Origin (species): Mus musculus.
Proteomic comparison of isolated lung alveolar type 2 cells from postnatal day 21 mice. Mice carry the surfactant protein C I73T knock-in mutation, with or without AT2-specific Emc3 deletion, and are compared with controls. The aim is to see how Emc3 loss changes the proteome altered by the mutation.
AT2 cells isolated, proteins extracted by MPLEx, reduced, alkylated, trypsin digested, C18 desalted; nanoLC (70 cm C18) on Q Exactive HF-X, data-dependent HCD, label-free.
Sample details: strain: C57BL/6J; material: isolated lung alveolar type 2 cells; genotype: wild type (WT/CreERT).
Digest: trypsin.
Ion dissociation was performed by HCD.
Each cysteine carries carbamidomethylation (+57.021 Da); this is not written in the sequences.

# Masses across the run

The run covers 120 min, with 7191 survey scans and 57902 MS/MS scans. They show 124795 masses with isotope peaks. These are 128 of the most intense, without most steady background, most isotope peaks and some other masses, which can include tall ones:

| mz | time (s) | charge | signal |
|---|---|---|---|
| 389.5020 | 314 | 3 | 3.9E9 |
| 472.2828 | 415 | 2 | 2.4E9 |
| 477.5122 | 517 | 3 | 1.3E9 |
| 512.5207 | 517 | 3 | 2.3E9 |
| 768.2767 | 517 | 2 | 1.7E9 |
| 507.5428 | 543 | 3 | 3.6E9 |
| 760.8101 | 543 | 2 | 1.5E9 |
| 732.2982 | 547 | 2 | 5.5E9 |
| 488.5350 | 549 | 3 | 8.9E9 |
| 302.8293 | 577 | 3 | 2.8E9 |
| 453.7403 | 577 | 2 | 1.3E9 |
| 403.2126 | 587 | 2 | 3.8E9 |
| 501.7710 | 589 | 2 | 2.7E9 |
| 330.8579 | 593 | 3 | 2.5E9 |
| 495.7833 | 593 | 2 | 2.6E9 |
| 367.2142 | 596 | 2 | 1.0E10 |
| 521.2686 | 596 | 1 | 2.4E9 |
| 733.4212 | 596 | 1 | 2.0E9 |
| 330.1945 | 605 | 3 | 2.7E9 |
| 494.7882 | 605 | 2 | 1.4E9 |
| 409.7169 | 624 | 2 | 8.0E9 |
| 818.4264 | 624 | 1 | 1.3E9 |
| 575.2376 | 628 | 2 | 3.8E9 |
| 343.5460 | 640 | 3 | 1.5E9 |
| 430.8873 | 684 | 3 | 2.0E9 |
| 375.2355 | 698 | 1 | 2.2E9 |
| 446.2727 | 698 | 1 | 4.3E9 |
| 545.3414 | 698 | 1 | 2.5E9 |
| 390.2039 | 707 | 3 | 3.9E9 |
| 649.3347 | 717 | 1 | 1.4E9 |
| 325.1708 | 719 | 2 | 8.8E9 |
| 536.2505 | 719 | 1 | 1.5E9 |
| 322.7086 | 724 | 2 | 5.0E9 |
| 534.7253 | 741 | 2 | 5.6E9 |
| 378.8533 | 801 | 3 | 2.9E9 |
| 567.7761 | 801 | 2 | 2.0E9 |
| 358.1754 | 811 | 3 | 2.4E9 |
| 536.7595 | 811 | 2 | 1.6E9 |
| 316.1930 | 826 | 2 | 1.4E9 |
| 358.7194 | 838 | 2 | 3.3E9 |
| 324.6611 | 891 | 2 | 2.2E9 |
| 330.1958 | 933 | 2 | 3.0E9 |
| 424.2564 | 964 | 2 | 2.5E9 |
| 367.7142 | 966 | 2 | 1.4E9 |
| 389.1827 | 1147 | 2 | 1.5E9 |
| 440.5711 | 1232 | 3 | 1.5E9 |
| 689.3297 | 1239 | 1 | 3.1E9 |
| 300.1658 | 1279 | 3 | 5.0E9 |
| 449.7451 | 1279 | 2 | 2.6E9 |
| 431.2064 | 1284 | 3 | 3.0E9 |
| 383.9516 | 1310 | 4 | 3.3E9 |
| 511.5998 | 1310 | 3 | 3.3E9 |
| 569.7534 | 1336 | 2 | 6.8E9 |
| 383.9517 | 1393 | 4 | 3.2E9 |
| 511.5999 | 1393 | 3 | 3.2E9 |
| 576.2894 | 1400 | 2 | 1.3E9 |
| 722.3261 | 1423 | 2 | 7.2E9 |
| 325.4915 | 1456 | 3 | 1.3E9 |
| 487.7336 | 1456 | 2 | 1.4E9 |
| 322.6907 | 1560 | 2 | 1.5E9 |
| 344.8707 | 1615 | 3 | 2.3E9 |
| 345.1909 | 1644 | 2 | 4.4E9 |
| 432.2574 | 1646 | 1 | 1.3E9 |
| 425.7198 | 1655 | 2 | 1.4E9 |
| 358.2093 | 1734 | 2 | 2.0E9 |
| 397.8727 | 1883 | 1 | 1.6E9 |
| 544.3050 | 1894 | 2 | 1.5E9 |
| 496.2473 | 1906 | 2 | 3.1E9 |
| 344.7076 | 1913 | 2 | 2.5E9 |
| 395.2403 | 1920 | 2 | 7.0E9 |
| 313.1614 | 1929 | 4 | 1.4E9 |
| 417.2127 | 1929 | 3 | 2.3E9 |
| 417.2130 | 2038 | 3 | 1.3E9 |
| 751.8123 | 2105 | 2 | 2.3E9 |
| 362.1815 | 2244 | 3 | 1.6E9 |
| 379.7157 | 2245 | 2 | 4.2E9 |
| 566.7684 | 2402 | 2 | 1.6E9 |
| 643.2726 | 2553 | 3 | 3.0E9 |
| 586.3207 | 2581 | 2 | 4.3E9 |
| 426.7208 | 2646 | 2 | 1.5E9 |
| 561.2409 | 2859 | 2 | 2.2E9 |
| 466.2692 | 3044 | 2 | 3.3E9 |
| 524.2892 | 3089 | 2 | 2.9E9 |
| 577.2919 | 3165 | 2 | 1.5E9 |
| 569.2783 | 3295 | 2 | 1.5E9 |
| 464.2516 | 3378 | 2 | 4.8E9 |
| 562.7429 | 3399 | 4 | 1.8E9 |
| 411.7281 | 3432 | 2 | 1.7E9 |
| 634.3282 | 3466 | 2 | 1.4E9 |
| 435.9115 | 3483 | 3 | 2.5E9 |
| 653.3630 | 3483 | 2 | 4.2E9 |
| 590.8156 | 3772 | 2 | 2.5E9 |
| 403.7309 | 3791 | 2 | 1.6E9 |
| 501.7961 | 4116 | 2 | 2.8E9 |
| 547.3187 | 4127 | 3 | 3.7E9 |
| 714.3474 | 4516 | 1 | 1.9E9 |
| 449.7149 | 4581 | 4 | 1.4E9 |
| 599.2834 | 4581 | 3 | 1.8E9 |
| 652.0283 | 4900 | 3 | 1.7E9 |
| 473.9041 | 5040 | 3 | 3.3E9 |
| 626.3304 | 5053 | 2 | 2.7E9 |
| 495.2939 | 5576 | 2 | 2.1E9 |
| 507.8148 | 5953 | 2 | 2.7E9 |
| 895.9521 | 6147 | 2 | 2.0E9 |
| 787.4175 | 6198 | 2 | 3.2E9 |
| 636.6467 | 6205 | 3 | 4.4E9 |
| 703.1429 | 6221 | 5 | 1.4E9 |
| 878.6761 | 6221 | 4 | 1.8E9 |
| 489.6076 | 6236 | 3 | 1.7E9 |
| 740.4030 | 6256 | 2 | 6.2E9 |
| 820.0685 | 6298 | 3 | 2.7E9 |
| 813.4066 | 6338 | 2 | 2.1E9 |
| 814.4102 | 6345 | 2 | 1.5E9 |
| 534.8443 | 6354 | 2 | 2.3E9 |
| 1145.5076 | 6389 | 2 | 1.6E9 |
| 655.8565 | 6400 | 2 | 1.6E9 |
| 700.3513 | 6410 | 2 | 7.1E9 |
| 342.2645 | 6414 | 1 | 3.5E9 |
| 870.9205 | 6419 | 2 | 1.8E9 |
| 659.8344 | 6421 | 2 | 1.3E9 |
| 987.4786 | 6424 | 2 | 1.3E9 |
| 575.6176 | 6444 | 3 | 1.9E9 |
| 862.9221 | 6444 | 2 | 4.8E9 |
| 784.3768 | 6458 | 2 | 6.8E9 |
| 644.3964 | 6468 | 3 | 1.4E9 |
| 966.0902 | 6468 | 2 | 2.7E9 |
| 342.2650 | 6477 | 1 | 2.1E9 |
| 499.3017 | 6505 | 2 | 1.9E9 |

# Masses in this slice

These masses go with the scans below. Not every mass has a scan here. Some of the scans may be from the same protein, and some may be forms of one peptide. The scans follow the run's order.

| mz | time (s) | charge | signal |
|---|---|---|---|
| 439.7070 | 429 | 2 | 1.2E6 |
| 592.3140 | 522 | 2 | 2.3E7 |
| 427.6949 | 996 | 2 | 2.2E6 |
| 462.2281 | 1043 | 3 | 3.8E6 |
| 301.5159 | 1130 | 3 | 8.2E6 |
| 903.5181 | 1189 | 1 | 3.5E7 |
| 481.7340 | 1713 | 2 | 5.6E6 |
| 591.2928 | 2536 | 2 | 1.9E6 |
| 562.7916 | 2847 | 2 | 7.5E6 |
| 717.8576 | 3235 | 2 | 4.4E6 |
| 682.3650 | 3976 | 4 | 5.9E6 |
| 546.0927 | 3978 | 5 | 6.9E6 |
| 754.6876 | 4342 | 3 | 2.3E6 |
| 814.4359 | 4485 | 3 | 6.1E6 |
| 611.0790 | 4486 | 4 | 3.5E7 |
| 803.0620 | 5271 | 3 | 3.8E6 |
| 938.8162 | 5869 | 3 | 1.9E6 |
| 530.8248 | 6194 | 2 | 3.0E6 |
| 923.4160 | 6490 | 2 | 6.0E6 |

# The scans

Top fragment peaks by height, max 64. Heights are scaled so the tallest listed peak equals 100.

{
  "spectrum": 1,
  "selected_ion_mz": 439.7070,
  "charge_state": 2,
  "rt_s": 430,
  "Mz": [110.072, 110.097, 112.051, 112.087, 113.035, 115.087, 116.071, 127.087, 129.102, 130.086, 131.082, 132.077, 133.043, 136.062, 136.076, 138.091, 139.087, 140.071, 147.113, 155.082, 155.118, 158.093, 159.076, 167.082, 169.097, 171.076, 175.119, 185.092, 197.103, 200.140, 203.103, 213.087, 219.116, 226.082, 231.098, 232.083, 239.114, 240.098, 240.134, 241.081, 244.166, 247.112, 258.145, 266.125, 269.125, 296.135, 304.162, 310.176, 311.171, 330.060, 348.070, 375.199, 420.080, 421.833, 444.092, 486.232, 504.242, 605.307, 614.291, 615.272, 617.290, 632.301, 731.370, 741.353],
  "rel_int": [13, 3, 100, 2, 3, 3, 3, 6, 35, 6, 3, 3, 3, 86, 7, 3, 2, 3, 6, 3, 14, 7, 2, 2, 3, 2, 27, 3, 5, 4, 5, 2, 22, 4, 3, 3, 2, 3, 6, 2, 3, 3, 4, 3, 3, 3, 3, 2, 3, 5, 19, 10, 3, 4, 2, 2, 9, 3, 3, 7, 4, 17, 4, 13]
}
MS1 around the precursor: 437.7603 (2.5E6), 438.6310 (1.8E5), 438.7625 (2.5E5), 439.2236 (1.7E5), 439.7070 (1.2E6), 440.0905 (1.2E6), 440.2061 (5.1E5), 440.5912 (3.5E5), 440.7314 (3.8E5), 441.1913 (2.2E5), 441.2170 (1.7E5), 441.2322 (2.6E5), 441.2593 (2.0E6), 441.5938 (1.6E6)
Suggested sequence: M(+15.99)VQEAER
Certainty: almost certain, 99%
Source protein: Heat shock-related 70 kDa protein 2 (Hspa2, P17156) (or a close relative)
Annotation:
112.087 → imm(R-NH3)
158.093 → y1-NH3
175.119 → y1
219.116 → a2
247.112 → b2
304.162 → y2
311.171 → b3-CH4SO
375.199 → y3
486.232 → y4-H2O
504.242 → y4
614.291 → y5-H2O
615.272 → y5-NH3
632.301 → y5
731.370 → y6

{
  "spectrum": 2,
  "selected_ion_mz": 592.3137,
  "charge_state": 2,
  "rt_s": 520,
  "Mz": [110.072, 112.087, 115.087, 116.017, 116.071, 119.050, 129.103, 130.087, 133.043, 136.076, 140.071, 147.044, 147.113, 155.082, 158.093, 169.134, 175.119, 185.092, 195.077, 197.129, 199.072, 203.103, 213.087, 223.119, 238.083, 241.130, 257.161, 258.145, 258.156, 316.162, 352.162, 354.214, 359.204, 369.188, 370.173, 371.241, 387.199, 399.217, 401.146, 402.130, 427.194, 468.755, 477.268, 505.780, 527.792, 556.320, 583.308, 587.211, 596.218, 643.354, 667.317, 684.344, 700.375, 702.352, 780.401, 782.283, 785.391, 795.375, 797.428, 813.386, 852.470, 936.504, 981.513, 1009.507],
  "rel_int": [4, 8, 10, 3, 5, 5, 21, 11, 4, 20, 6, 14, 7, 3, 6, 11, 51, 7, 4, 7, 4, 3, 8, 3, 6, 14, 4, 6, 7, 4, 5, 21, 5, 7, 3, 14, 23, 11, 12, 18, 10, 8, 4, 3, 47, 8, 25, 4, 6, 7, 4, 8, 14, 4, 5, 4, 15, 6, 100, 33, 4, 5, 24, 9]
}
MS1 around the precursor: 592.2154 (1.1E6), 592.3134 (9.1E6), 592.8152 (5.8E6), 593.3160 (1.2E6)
Suggested sequence: ETRPGSGQPVR
Certainty: almost certain, 99%
Source protein: Putative protein-lysine deacylase ABHD14B (Abhd14b, Q8VCR7)
Annotation:
112.087 → imm(R-NH3)
155.082 → internal PG
158.093 → y1-NH3
169.134 → internal PV-CO
175.119 → y1
197.129 → internal PV
203.103 → a2
213.087 → b2-H2O
257.161 → y2-NH3
258.156 → internal TR
354.214 → y3-NH3
359.204 → a3
369.188 → b3-H2O
370.173 → b3-NH3
371.241 → y3
387.199 → b3
399.217 → y8++
427.194 → internal PGSGQ
468.755 → y9-NH3++
477.268 → y9++
527.792 → y10++
556.320 → y5
583.308 → p-H2O++
643.354 → y6
667.317 → b7-H2O
700.375 → y7
780.401 → y8-NH3
785.391 → a8
795.375 → b8-H2O
797.428 → y8
813.386 → b8
936.504 → y9-NH3
981.513 → a10
1009.507 → b10

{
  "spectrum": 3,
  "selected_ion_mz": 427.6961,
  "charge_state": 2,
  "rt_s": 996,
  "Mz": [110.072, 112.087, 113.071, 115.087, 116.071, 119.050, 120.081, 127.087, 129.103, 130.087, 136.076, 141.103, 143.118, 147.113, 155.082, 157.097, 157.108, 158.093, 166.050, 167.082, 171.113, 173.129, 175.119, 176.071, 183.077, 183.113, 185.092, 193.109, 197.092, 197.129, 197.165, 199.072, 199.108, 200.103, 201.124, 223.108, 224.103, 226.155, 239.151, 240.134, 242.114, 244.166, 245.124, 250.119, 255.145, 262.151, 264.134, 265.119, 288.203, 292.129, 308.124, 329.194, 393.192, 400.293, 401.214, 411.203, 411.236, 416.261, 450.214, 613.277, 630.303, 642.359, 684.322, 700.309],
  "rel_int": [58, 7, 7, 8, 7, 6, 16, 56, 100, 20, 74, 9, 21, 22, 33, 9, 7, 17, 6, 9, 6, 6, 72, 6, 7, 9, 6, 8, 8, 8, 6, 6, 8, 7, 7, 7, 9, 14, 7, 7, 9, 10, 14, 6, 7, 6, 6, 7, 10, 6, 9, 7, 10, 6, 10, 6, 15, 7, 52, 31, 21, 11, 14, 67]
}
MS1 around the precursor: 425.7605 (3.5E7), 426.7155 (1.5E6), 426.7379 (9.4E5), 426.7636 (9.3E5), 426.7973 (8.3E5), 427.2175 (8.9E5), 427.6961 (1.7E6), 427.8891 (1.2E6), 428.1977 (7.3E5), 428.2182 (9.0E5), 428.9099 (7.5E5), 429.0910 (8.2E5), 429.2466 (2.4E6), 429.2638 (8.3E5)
Suggested sequence: GPSYGMSR
Certainty: almost certain, 99%
Source protein: Transgelin (Tagln, P37804)
Annotation:
112.087 → imm(R-NH3)
127.087 → a2
136.076 → imm(Y)
155.082 → b2
157.097 → internal PS-CO
157.108 → y1-H2O
158.093 → y1-NH3
167.082 → internal PS-H2O
175.119 → y1
185.092 → internal PS
224.103 → b3-H2O
242.114 → b3
245.124 → y2-NH3
262.151 → y2
308.124 → internal SYG
393.192 → y3
450.214 → y4
613.277 → y5
700.309 → y6

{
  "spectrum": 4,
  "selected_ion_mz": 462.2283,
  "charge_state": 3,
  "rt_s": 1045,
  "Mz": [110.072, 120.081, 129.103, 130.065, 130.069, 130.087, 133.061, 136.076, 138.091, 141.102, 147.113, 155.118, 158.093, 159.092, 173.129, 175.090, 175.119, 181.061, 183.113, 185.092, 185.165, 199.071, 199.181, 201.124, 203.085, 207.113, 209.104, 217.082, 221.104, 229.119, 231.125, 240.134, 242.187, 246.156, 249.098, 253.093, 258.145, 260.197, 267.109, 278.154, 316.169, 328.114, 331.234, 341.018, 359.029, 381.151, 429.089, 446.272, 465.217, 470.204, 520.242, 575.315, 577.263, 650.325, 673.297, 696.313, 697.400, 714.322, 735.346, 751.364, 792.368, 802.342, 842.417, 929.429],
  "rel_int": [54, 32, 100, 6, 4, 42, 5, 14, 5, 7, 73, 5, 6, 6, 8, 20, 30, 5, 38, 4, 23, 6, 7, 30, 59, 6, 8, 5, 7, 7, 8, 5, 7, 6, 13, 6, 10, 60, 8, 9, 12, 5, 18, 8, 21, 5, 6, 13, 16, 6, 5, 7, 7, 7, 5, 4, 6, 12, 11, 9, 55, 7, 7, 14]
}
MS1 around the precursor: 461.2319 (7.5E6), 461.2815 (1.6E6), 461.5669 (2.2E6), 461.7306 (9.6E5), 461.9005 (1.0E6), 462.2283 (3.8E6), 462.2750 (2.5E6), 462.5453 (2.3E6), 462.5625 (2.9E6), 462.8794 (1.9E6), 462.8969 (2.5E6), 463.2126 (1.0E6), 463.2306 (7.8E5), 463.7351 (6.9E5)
Suggested sequence: VIDQHGCESIAR
Certainty: almost certain, 99%
Source protein: RILP-like protein 1 (Rilpl1, Q9JJC6)
Annotation:
110.072 → imm(H)
158.093 → y1-NH3
175.119 → y1
185.165 → a2
246.156 → y2
381.151 → internal DQH
446.272 → y4
465.217 → y8++
470.204 → b8++
520.242 → y9-H2O++
575.315 → y5
650.325 → b6
735.346 → y6
792.368 → y7
929.429 → y8

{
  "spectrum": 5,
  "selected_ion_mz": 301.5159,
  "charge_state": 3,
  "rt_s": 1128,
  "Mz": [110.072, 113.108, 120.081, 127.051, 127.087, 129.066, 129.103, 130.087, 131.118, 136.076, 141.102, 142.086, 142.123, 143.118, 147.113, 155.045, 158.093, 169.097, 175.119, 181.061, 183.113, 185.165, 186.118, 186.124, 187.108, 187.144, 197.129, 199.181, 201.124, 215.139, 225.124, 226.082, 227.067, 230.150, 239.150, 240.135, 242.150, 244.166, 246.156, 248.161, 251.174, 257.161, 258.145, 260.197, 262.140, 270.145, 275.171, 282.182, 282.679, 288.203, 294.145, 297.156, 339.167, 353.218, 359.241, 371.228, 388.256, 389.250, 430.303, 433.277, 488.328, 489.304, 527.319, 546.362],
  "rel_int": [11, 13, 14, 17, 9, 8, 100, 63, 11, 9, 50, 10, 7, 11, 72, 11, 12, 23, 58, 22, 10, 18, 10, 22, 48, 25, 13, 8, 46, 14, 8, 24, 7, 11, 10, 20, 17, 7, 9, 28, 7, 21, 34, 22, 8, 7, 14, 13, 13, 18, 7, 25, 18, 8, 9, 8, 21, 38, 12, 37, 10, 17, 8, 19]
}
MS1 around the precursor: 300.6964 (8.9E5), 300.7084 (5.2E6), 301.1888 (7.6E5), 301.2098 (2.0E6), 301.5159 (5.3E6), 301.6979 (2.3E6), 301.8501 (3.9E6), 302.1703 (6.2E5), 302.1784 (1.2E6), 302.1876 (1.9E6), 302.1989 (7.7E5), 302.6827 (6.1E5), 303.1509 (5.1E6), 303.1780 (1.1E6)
Suggested sequence: QATTIIAGK
Certainty: more likely than not, 80%
Other possibilities: KKEEQLK, less likely, 10%
More than one sequence is compatible with the scan.
Source protein: Single-stranded DNA-binding protein, mitochondrial (Ssbp1, Q9CYR0), if the peptide is right
Annotation for the leading candidate:
129.103 → y1-H2O
130.087 → y1-NH3
147.113 → y1
186.118 → y4-NH3++
186.124 → y2-H2O
187.108 → y2-NH3
242.150 → internal IAG
251.174 → y5++
257.161 → y3-H2O
258.145 → y3-NH3
275.171 → y3
371.228 → y4-NH3
388.256 → y4

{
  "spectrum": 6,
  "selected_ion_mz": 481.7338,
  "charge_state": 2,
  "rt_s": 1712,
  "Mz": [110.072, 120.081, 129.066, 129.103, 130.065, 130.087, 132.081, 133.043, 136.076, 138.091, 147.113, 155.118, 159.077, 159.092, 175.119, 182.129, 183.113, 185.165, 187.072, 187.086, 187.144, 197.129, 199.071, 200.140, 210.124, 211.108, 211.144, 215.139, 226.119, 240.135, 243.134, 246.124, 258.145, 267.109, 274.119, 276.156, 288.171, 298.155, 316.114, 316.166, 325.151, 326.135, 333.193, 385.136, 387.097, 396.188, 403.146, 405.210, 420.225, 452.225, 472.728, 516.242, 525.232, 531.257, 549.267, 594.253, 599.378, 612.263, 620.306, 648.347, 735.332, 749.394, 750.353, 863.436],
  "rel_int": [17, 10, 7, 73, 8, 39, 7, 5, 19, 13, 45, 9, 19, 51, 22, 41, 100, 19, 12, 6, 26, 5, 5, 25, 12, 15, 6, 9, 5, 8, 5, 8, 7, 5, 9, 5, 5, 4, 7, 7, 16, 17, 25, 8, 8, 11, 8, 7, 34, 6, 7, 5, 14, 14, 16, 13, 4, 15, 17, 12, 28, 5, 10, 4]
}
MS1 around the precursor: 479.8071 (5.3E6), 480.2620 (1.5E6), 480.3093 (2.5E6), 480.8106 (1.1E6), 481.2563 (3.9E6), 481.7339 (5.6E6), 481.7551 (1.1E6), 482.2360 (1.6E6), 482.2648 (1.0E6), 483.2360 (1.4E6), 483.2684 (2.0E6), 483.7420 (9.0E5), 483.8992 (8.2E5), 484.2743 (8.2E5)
Suggested sequence: QVDAESWK
Certainty: almost certain, 99%
Source protein: Threonine--tRNA ligase 1, cytoplasmic (Tars1, Q9D0R2)
Annotation:
129.103 → y1-H2O
130.087 → y1-NH3
147.113 → y1
159.077 → internal DA-CO
159.092 → imm(W)
187.072 → internal DA
200.140 → a2
210.124 → b2-H2O
211.108 → b2-NH3
246.124 → internal SW-CO
274.119 → internal SW
316.114 → internal DAE
316.166 → y2-NH3
325.151 → b3-H2O
326.135 → b3-NH3
333.193 → y2
396.188 → b4-H2O
403.146 → internal DAES
420.225 → y3
472.728 → p-H2O++
525.232 → b5-H2O
531.257 → y4-H2O
549.267 → y4
612.263 → b6-H2O
620.306 → y5
735.332 → y6

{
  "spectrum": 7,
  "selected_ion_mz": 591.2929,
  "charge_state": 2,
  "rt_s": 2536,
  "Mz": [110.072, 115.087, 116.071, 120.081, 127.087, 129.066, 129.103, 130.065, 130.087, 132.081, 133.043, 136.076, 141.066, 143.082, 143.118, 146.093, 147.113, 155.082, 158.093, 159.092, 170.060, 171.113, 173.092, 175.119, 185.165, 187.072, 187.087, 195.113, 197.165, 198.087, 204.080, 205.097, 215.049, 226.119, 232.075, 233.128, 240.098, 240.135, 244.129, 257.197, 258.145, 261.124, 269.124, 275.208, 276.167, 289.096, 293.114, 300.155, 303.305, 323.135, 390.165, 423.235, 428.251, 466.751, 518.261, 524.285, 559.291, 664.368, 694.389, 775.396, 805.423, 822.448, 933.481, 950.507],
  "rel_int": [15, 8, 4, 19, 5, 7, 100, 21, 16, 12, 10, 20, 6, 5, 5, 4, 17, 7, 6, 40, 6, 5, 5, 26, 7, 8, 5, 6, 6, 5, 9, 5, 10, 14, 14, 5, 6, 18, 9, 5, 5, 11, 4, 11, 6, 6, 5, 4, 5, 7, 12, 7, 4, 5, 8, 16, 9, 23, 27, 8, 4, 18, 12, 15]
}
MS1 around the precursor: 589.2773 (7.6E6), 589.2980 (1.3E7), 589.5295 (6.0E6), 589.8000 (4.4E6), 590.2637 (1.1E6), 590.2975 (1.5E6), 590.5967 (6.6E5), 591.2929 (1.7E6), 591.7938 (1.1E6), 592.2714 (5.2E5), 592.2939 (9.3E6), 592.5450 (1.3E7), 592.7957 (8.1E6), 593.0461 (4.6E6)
Suggested sequence: ACQQGLTFTR
Certainty: almost certain, 99%
Source protein: WD repeat-containing protein WRAP73 (Wrap73, Q9JM98)
Annotation:
120.081 → imm(F)
133.043 → imm(C(cam))
158.093 → y1-NH3
175.119 → y1
204.080 → a2
232.075 → b2
276.167 → y2
423.235 → y3
466.751 → y8-H2O++
524.285 → y4
694.389 → y6
805.423 → y7-NH3
822.448 → y7
933.481 → y8-NH3
950.507 → y8

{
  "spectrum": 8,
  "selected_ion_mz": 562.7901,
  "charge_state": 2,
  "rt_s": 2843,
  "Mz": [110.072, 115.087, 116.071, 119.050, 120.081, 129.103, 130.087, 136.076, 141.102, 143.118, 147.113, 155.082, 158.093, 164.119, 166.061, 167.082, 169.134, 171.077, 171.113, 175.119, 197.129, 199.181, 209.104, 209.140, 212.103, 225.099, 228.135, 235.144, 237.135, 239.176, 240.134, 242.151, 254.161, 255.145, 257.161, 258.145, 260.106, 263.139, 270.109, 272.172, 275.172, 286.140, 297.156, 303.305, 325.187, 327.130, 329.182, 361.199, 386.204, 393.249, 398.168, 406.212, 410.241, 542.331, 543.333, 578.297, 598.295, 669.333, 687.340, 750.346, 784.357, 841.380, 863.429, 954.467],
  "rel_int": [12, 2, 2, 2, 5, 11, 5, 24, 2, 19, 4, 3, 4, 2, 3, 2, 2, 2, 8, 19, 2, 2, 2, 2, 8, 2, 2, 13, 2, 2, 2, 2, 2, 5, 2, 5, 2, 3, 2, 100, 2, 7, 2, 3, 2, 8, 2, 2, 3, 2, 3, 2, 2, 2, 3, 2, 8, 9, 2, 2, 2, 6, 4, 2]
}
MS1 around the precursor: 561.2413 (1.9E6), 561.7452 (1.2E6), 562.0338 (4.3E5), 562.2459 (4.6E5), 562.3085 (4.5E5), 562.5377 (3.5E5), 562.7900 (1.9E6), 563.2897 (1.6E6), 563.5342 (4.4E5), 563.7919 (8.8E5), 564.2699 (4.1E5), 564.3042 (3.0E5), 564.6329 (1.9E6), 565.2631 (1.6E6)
Suggested sequence: GLLGDAPNDPR
Certainty: almost certain, 99%
Source protein: Cleavage stimulation factor subunit 2 (Cstf2, Q8BIQ5) (or a close relative)
Annotation:
143.118 → a2
158.093 → y1-NH3
171.113 → b2
175.119 → y1
212.103 → internal PN
254.161 → y2-H2O
255.145 → y2-NH3
272.172 → y2
286.140 → internal LGD
327.130 → internal PND
398.168 → internal DAPN
598.295 → y5
669.333 → y6
784.357 → y7
841.380 → y8
954.467 → y9

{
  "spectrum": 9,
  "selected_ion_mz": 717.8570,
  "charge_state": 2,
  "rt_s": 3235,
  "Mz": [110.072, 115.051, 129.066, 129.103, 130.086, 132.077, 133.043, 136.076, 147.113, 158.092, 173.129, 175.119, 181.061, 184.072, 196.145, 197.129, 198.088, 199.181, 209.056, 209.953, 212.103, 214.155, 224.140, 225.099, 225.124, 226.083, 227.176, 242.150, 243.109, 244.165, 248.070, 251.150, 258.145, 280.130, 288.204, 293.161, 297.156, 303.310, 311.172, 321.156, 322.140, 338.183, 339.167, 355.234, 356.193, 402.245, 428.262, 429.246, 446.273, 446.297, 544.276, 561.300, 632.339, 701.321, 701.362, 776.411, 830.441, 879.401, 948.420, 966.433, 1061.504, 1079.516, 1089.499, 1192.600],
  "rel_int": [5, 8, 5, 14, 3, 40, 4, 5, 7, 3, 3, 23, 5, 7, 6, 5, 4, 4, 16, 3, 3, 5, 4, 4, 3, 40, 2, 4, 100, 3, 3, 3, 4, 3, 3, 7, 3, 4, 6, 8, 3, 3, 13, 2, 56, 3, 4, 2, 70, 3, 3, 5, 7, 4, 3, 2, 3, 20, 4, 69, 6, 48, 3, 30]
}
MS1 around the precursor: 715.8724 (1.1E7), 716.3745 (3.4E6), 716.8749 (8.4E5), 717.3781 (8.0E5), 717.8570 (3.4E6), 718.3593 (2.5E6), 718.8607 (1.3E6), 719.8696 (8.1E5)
Suggested sequence: NQLLSCSADGTIR
Certainty: almost certain, 99%
Source protein: Striatin-3 (Strn3, Q9ERG2)
Annotation:
133.043 → imm(C(cam))
158.092 → y1-NH3
175.119 → y1
199.181 → internal LL-CO
214.155 → internal QL-CO
225.099 → b2-H2O
226.083 → b2-NH3
227.176 → internal LL
242.150 → internal QL
243.109 → b2
248.070 → internal SC
288.204 → y2
338.183 → b3-H2O
339.167 → b3-NH3
355.234 → internal QLL
356.193 → b3
428.262 → y4-H2O
429.246 → y4-NH3
446.273 → y4
544.276 → y5-NH3
561.300 → y5
632.339 → y6
701.362 → y7-H2O
879.401 → y8
948.420 → y9-H2O
966.433 → y9
1061.504 → y10-H2O
1079.516 → y10
1192.600 → y11

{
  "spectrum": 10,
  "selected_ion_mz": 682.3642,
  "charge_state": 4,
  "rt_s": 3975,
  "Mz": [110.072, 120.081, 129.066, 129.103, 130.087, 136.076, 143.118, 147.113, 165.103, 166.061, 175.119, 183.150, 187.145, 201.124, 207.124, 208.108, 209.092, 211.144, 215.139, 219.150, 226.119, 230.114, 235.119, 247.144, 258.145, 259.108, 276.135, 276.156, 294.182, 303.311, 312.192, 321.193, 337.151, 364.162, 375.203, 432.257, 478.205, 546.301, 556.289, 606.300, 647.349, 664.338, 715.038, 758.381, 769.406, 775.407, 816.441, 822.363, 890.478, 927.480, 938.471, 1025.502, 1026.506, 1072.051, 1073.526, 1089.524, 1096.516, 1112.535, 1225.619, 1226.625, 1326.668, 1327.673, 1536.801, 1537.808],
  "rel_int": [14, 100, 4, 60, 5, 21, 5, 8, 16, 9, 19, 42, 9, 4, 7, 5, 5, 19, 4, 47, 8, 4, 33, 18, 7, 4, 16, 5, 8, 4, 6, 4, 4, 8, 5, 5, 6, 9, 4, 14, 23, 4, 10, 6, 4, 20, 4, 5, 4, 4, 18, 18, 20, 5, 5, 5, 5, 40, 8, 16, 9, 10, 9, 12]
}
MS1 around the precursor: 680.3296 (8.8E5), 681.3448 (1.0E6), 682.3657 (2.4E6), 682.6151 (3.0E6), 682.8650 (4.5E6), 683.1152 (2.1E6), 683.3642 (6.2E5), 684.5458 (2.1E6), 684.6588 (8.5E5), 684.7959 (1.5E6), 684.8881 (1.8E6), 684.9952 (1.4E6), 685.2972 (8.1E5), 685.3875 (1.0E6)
Suggested sequence: VFQPLPHENKPLTLSSYQTNKER
Certainty: almost certain, 99%
Source protein: Cystatin-B (Cstb, Q62426)
Annotation:
110.072 → imm(H)
120.081 → imm(F)
136.076 → imm(Y)
175.119 → y1
183.150 → internal PL-CO
187.145 → internal LT-CO
201.124 → internal LS
207.124 → internal PH-CO
211.144 → internal PL
215.139 → internal LT
219.150 → a2
226.119 → internal QP
230.114 → internal QT
235.119 → internal PH
247.144 → b2
258.145 → internal KE
276.135 → internal FQ
294.182 → internal PLT-H2O
312.192 → internal PLT
364.162 → internal PHE
375.203 → b3
432.257 → y3
478.205 → internal PHEN
546.301 → y4
606.300 → internal PHENK
647.349 → y5
758.381 → y6-NH3
775.407 → y6
938.471 → y7
1025.502 → y8
1026.506 → y8 13C
1112.535 → y9
1225.619 → y10
1326.668 → y11
1327.673 → y11 13C
1536.801 → y13
1537.808 → y13 13C

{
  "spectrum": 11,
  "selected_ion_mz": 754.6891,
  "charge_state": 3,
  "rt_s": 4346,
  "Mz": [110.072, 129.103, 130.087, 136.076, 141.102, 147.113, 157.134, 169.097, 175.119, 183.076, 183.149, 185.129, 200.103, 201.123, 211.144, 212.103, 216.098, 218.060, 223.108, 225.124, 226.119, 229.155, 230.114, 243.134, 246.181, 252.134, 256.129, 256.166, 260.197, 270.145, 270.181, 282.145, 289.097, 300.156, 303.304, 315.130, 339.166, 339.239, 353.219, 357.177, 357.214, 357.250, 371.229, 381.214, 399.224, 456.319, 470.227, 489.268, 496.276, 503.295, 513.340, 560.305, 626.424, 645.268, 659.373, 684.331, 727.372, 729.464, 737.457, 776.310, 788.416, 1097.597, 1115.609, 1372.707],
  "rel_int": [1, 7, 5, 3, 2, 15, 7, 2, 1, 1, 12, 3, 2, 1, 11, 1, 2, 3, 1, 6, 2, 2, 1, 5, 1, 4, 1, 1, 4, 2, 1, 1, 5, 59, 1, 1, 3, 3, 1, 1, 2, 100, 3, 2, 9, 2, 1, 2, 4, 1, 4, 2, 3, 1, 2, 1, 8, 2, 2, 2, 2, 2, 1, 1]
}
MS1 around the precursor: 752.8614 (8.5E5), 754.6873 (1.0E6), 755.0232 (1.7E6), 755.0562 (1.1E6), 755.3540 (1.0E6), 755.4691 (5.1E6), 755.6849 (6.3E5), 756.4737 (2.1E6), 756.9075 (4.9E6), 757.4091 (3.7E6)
Suggested sequence: CGAPSATMPATAETQEVADQVK
Certainty: highly likely, 90%
Source protein: Cystatin-B (Cstb, Q62426)
Annotation:
129.103 → y1-H2O
130.087 → y1-NH3
147.113 → y1
218.060 → b2
229.155 → y2-NH3
246.181 → y2
289.097 → b3
357.214 → y3-NH3
489.268 → y4
560.305 → y5
645.268 → b7
659.373 → y6
776.310 → b8
788.416 → y7

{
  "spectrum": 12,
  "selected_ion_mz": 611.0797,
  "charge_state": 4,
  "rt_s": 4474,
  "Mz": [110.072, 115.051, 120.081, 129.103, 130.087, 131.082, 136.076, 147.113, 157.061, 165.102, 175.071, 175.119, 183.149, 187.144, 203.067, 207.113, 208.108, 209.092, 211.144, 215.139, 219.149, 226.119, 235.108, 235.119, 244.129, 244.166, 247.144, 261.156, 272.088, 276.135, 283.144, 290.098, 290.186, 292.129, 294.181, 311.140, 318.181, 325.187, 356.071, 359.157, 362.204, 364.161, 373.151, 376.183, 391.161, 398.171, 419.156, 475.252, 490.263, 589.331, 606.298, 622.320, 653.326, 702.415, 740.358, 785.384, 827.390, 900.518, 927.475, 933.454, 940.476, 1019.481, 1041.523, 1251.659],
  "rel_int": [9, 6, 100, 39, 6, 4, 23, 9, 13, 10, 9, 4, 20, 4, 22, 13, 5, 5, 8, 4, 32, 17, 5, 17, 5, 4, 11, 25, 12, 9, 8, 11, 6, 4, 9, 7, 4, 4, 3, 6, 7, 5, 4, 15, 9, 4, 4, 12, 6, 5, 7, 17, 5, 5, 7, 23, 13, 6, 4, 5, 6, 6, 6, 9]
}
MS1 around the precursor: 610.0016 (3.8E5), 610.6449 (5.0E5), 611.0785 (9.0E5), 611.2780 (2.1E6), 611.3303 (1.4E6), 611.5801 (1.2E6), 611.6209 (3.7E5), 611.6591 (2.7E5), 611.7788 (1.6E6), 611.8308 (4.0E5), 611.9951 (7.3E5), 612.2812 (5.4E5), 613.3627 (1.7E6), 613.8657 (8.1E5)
Relative to scan 10, this peptide measures about 285.14 Da lighter. Shared peaks include that scan's b2. Moved by the same mass: scan 10's y4 to 261.156 (y2 here), y5 to 362.204 (y3 here), y6 to 490.263 (y4 here), y7 to 653.326 (y5 here), y8 to 740.358 (y6 here).
Suggested sequence: VFQPLPHENKPLTLSSYQTNK
Certainty: almost certain, 99%
Source protein: Cystatin-B (Cstb, Q62426)
Annotation:
110.072 → imm(H)
120.081 → imm(F)
129.103 → y1-H2O
130.087 → y1-NH3
131.082 → y2++
136.076 → imm(Y)
147.113 → y1
157.061 → internal SS-H2O
175.071 → internal SS
183.149 → internal PL-CO
187.144 → internal LT-CO
211.144 → internal PL
215.139 → internal LT
219.149 → a2
226.119 → internal QP
235.119 → internal PH
244.129 → y2-NH3
247.144 → b2
261.156 → y2
276.135 → internal FQ
292.129 → internal YQ
362.204 → y3
364.161 → internal PHE
490.263 → y4
606.298 → internal PHENK
653.326 → y5
740.358 → y6
827.390 → y7
940.476 → y8
1041.523 → y9
1251.659 → y11
Further peaks fit a co-eluting peptide: SDSFYFVDNK, 2+, precursor 611.28. Ions: b2 203.067, b3 290.098, y3 376.183, y4 475.252, y5 622.320, y6 785.384, y8 1019.481

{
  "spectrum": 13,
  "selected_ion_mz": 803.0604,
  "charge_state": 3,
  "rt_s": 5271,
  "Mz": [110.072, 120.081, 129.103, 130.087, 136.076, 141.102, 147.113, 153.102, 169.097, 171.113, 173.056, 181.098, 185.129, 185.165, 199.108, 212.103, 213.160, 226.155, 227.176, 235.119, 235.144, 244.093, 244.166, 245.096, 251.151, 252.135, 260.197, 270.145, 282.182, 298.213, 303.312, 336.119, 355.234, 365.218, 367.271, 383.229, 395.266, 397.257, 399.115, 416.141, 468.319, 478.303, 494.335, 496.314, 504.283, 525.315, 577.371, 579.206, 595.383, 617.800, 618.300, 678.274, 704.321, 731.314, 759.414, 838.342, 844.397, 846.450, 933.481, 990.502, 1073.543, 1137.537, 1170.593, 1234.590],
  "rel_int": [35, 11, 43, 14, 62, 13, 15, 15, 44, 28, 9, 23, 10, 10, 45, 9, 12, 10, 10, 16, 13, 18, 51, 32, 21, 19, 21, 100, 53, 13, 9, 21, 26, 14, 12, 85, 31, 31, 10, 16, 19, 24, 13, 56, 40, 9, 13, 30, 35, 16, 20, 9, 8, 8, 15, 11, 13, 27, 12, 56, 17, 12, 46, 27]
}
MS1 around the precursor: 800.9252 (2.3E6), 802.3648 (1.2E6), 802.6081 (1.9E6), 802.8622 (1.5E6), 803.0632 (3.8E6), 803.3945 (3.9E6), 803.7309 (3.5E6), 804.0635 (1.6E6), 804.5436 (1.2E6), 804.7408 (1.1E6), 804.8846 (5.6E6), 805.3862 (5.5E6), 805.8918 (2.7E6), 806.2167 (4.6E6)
Suggested sequence: TPALIVYGDQDPM(+15.99)GSSSFQHLK
Certainty: almost certain, 99%
Source protein: Putative protein-lysine deacylase ABHD14B (Abhd14b, Q8VCR7)
Annotation:
110.072 → imm(H)
120.081 → imm(F)
129.103 → y1-H2O
130.087 → y1-NH3
136.076 → imm(Y)
141.102 → internal PA-CO
147.113 → y1
169.097 → internal PA
171.113 → a2
173.056 → internal GD
181.098 → b2-H2O
185.129 → internal AL
185.165 → internal IV-CO
199.108 → b2
213.160 → internal IV
227.176 → internal LI
244.093 → internal DQ
245.096 → internal PM(+15.99)
251.151 → internal HL
252.135 → b3-H2O
260.197 → y2
270.145 → b3
282.182 → internal PAL
298.213 → internal ALI
336.119 → internal YGD
355.234 → a4
365.218 → b4-H2O
383.229 → b4
395.266 → internal PALI
397.257 → y3
416.141 → internal GDQD
468.319 → a5
478.303 → b5-H2O
494.335 → internal PALIV
496.314 → b5
525.315 → y4
577.371 → b6-H2O
595.383 → b6
617.800 → y11++
618.300 → y11++ 13C
759.414 → y6
846.450 → y7
933.481 → y8
990.502 → y9
1073.543 → y10-CH4SO
1137.537 → y10
1170.593 → y11-CH4SO
1234.590 → y11

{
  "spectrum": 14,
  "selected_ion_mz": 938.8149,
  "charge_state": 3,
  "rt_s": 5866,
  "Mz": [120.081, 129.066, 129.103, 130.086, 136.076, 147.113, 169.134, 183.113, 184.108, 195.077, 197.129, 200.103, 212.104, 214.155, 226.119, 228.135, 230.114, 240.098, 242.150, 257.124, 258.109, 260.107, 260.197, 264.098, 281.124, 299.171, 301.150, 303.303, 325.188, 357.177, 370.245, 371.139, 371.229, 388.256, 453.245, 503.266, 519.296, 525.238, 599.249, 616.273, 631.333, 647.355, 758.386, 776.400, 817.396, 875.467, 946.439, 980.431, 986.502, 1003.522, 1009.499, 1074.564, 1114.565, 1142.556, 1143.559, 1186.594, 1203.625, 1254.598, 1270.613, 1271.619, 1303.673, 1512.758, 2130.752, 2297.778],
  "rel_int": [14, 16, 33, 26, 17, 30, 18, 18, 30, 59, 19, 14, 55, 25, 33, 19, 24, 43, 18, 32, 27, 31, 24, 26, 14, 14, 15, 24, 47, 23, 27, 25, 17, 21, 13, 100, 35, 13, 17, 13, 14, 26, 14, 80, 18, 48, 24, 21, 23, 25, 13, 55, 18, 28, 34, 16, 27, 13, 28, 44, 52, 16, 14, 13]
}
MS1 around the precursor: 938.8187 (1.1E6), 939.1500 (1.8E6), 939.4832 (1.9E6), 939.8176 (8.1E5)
Suggested sequence: NPSTNFREPVQQLTQAQVEQMQLK
Certainty: almost certain, 99%
Source protein: Spermidine synthase (Srm, Q64674)
Annotation:
120.081 → imm(F)
129.103 → y1-H2O
130.086 → y1-NH3
147.113 → y1
169.134 → internal PV-CO
184.108 → a2
195.077 → b2-NH3
197.129 → internal PV
200.103 → internal QA
212.104 → b2
214.155 → internal QL-CO
228.135 → internal VQ
230.114 → internal TQ
240.098 → internal EQ-H2O
242.150 → internal QL
257.124 → internal QQ
258.109 → internal EQ
260.107 → internal QM
260.197 → y2
281.124 → b3-H2O
299.171 → internal AQV
301.150 → internal TQA
325.188 → internal PVQ
357.177 → internal QVE
370.245 → y3-H2O
371.229 → y3-NH3
388.256 → y3
453.245 → internal PVQQ
519.296 → y4
647.355 → y5
758.386 → y6-H2O
776.400 → y6
817.396 → b7
875.467 → y7
946.439 → b8
986.502 → y8-NH3
1003.522 → y8
1074.564 → y9
1114.565 → a10
1142.556 → b10
1143.559 → b10 13C
1270.613 → b11
1271.619 → b11 13C
1303.673 → y11

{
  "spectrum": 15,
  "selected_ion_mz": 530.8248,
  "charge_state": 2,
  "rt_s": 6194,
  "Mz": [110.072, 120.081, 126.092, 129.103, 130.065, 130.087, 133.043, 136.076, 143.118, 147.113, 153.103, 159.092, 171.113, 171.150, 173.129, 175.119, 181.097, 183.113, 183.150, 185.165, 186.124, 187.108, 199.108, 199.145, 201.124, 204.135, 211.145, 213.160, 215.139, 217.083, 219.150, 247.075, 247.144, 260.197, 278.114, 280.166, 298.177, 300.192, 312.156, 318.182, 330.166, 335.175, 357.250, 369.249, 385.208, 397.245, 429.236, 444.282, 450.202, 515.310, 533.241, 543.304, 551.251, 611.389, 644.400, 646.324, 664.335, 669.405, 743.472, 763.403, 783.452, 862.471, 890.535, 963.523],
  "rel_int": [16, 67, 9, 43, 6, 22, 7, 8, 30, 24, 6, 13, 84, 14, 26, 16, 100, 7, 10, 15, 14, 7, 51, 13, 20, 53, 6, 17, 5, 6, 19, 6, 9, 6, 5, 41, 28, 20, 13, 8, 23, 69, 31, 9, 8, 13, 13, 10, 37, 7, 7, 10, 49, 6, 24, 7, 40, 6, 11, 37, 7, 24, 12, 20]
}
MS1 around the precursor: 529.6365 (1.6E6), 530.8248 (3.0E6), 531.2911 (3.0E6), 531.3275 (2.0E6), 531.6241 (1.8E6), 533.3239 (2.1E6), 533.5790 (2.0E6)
Suggested sequence: AVFVLSSPLK
Certainty: almost certain, 99%
Source protein: Sec1 family domain-containing protein 2 (Scfd2, Q8BTY8)
Annotation:
120.081 → imm(F)
129.103 → y1-H2O
130.087 → y1-NH3
143.118 → a2
147.113 → y1
153.103 → b2-H2O
171.113 → b2
260.197 → y2
280.166 → internal SPL-H2O
298.177 → internal SPL
300.192 → internal VLS
318.182 → b3
357.250 → y3
385.208 → internal LSSP
444.282 → y4
644.400 → y6
743.472 → y7
890.535 → y8

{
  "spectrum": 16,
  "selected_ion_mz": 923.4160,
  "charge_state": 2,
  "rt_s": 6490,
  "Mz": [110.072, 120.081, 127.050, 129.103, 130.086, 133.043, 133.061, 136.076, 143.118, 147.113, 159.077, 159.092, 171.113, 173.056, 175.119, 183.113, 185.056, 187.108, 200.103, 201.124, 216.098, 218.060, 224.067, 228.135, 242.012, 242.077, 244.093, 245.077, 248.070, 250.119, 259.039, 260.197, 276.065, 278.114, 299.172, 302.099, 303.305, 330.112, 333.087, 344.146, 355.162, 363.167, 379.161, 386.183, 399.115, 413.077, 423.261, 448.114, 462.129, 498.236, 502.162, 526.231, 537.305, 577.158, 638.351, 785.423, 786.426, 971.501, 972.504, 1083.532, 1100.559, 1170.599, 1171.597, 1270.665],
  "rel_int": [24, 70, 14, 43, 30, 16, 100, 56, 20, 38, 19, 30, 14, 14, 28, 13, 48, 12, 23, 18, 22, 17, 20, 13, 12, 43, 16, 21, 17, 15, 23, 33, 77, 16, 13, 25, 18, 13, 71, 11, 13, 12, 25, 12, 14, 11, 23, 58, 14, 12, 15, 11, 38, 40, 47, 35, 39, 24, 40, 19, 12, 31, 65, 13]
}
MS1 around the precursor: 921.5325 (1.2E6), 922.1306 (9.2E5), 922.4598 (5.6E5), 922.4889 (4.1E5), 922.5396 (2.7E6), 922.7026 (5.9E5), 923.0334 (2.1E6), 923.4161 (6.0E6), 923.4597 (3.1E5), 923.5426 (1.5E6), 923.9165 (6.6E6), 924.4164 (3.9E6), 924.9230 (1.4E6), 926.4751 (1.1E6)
Suggested sequence: DCGDEVAQWFTNYLK
Certainty: almost certain, 99%
Source protein: Mitochondrial amidoxime reducing component 2 (Mtarc2, Q922Q1)
Annotation:
120.081 → imm(F)
129.103 → y1-H2O
130.086 → y1-NH3
133.043 → imm(C(cam))
136.076 → imm(Y)
143.118 → internal VA-CO
147.113 → y1
159.092 → imm(W)
171.113 → internal VA
173.056 → internal GD
200.103 → internal AQ
216.098 → internal TN
218.060 → internal CG
245.077 → internal DE
248.070 → a2
250.119 → internal NY-CO
260.197 → y2
276.065 → b2
278.114 → internal NY
299.172 → internal VAQ
302.099 → internal GDE
333.087 → b3
344.146 → internal DEV
363.167 → internal FTN
379.161 → internal TNY
386.183 → internal AQW
423.261 → y3
448.114 → b4
462.129 → internal CGDE
526.231 → internal FTNY
537.305 → y4
577.158 → b5
638.351 → y5
785.423 → y6
971.501 → y7
1170.599 → y9

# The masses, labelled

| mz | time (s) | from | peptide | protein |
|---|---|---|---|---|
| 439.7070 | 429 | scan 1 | M(+15.99)VQEAER | Hspa2 (or a close relative) |
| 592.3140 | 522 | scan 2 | ETRPGSGQPVR | Abhd14b |
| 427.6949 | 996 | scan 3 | GPSYGMSR | Tagln |
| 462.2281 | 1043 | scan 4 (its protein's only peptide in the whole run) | VIDQHGCESIAR | Rilpl1 (rests on one peptide) |
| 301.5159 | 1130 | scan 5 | QATTIIAGK (uncertain) | Ssbp1, if the peptide is right |
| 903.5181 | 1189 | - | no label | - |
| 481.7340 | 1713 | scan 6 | QVDAESWK | Tars1 |
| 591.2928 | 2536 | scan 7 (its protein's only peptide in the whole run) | ACQQGLTFTR | Wrap73 (rests on one peptide) |
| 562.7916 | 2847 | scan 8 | GLLGDAPNDPR | Cstf2 (or a close relative) |
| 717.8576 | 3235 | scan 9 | NQLLSCSADGTIR | Strn3 |
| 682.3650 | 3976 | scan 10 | VFQPLPHENKPLTLSSYQTNKER | Cstb |
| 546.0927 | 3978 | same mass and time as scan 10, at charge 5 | VFQPLPHENKPLTLSSYQTNKER | Cstb |
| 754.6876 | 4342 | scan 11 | CGAPSATMPATAETQEVADQVK | Cstb |
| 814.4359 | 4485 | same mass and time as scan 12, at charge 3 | VFQPLPHENKPLTLSSYQTNK | Cstb |
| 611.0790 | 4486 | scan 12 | VFQPLPHENKPLTLSSYQTNK | Cstb |
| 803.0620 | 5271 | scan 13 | TPALIVYGDQDPM(+15.99)GSSSFQHLK | Abhd14b |
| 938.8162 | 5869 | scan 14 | NPSTNFREPVQQLTQAQVEQMQLK | Srm |
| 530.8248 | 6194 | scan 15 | AVFVLSSPLK | Scfd2 |
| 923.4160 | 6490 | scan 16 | DCGDEVAQWFTNYLK | Mtarc2 |

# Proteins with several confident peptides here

- Scans 2 and 13: 2 peptides of Putative protein-lysine deacylase ABHD14B (Abhd14b, Q8VCR7). These scans cover residues 22-32 and 152-173 of its 210 residues.
- Scans 10, 11 and 12: 3 peptides of Cystatin-B (Cstb, Q62426). These scans cover residues 3-24 and 69-91 of its 98 residues.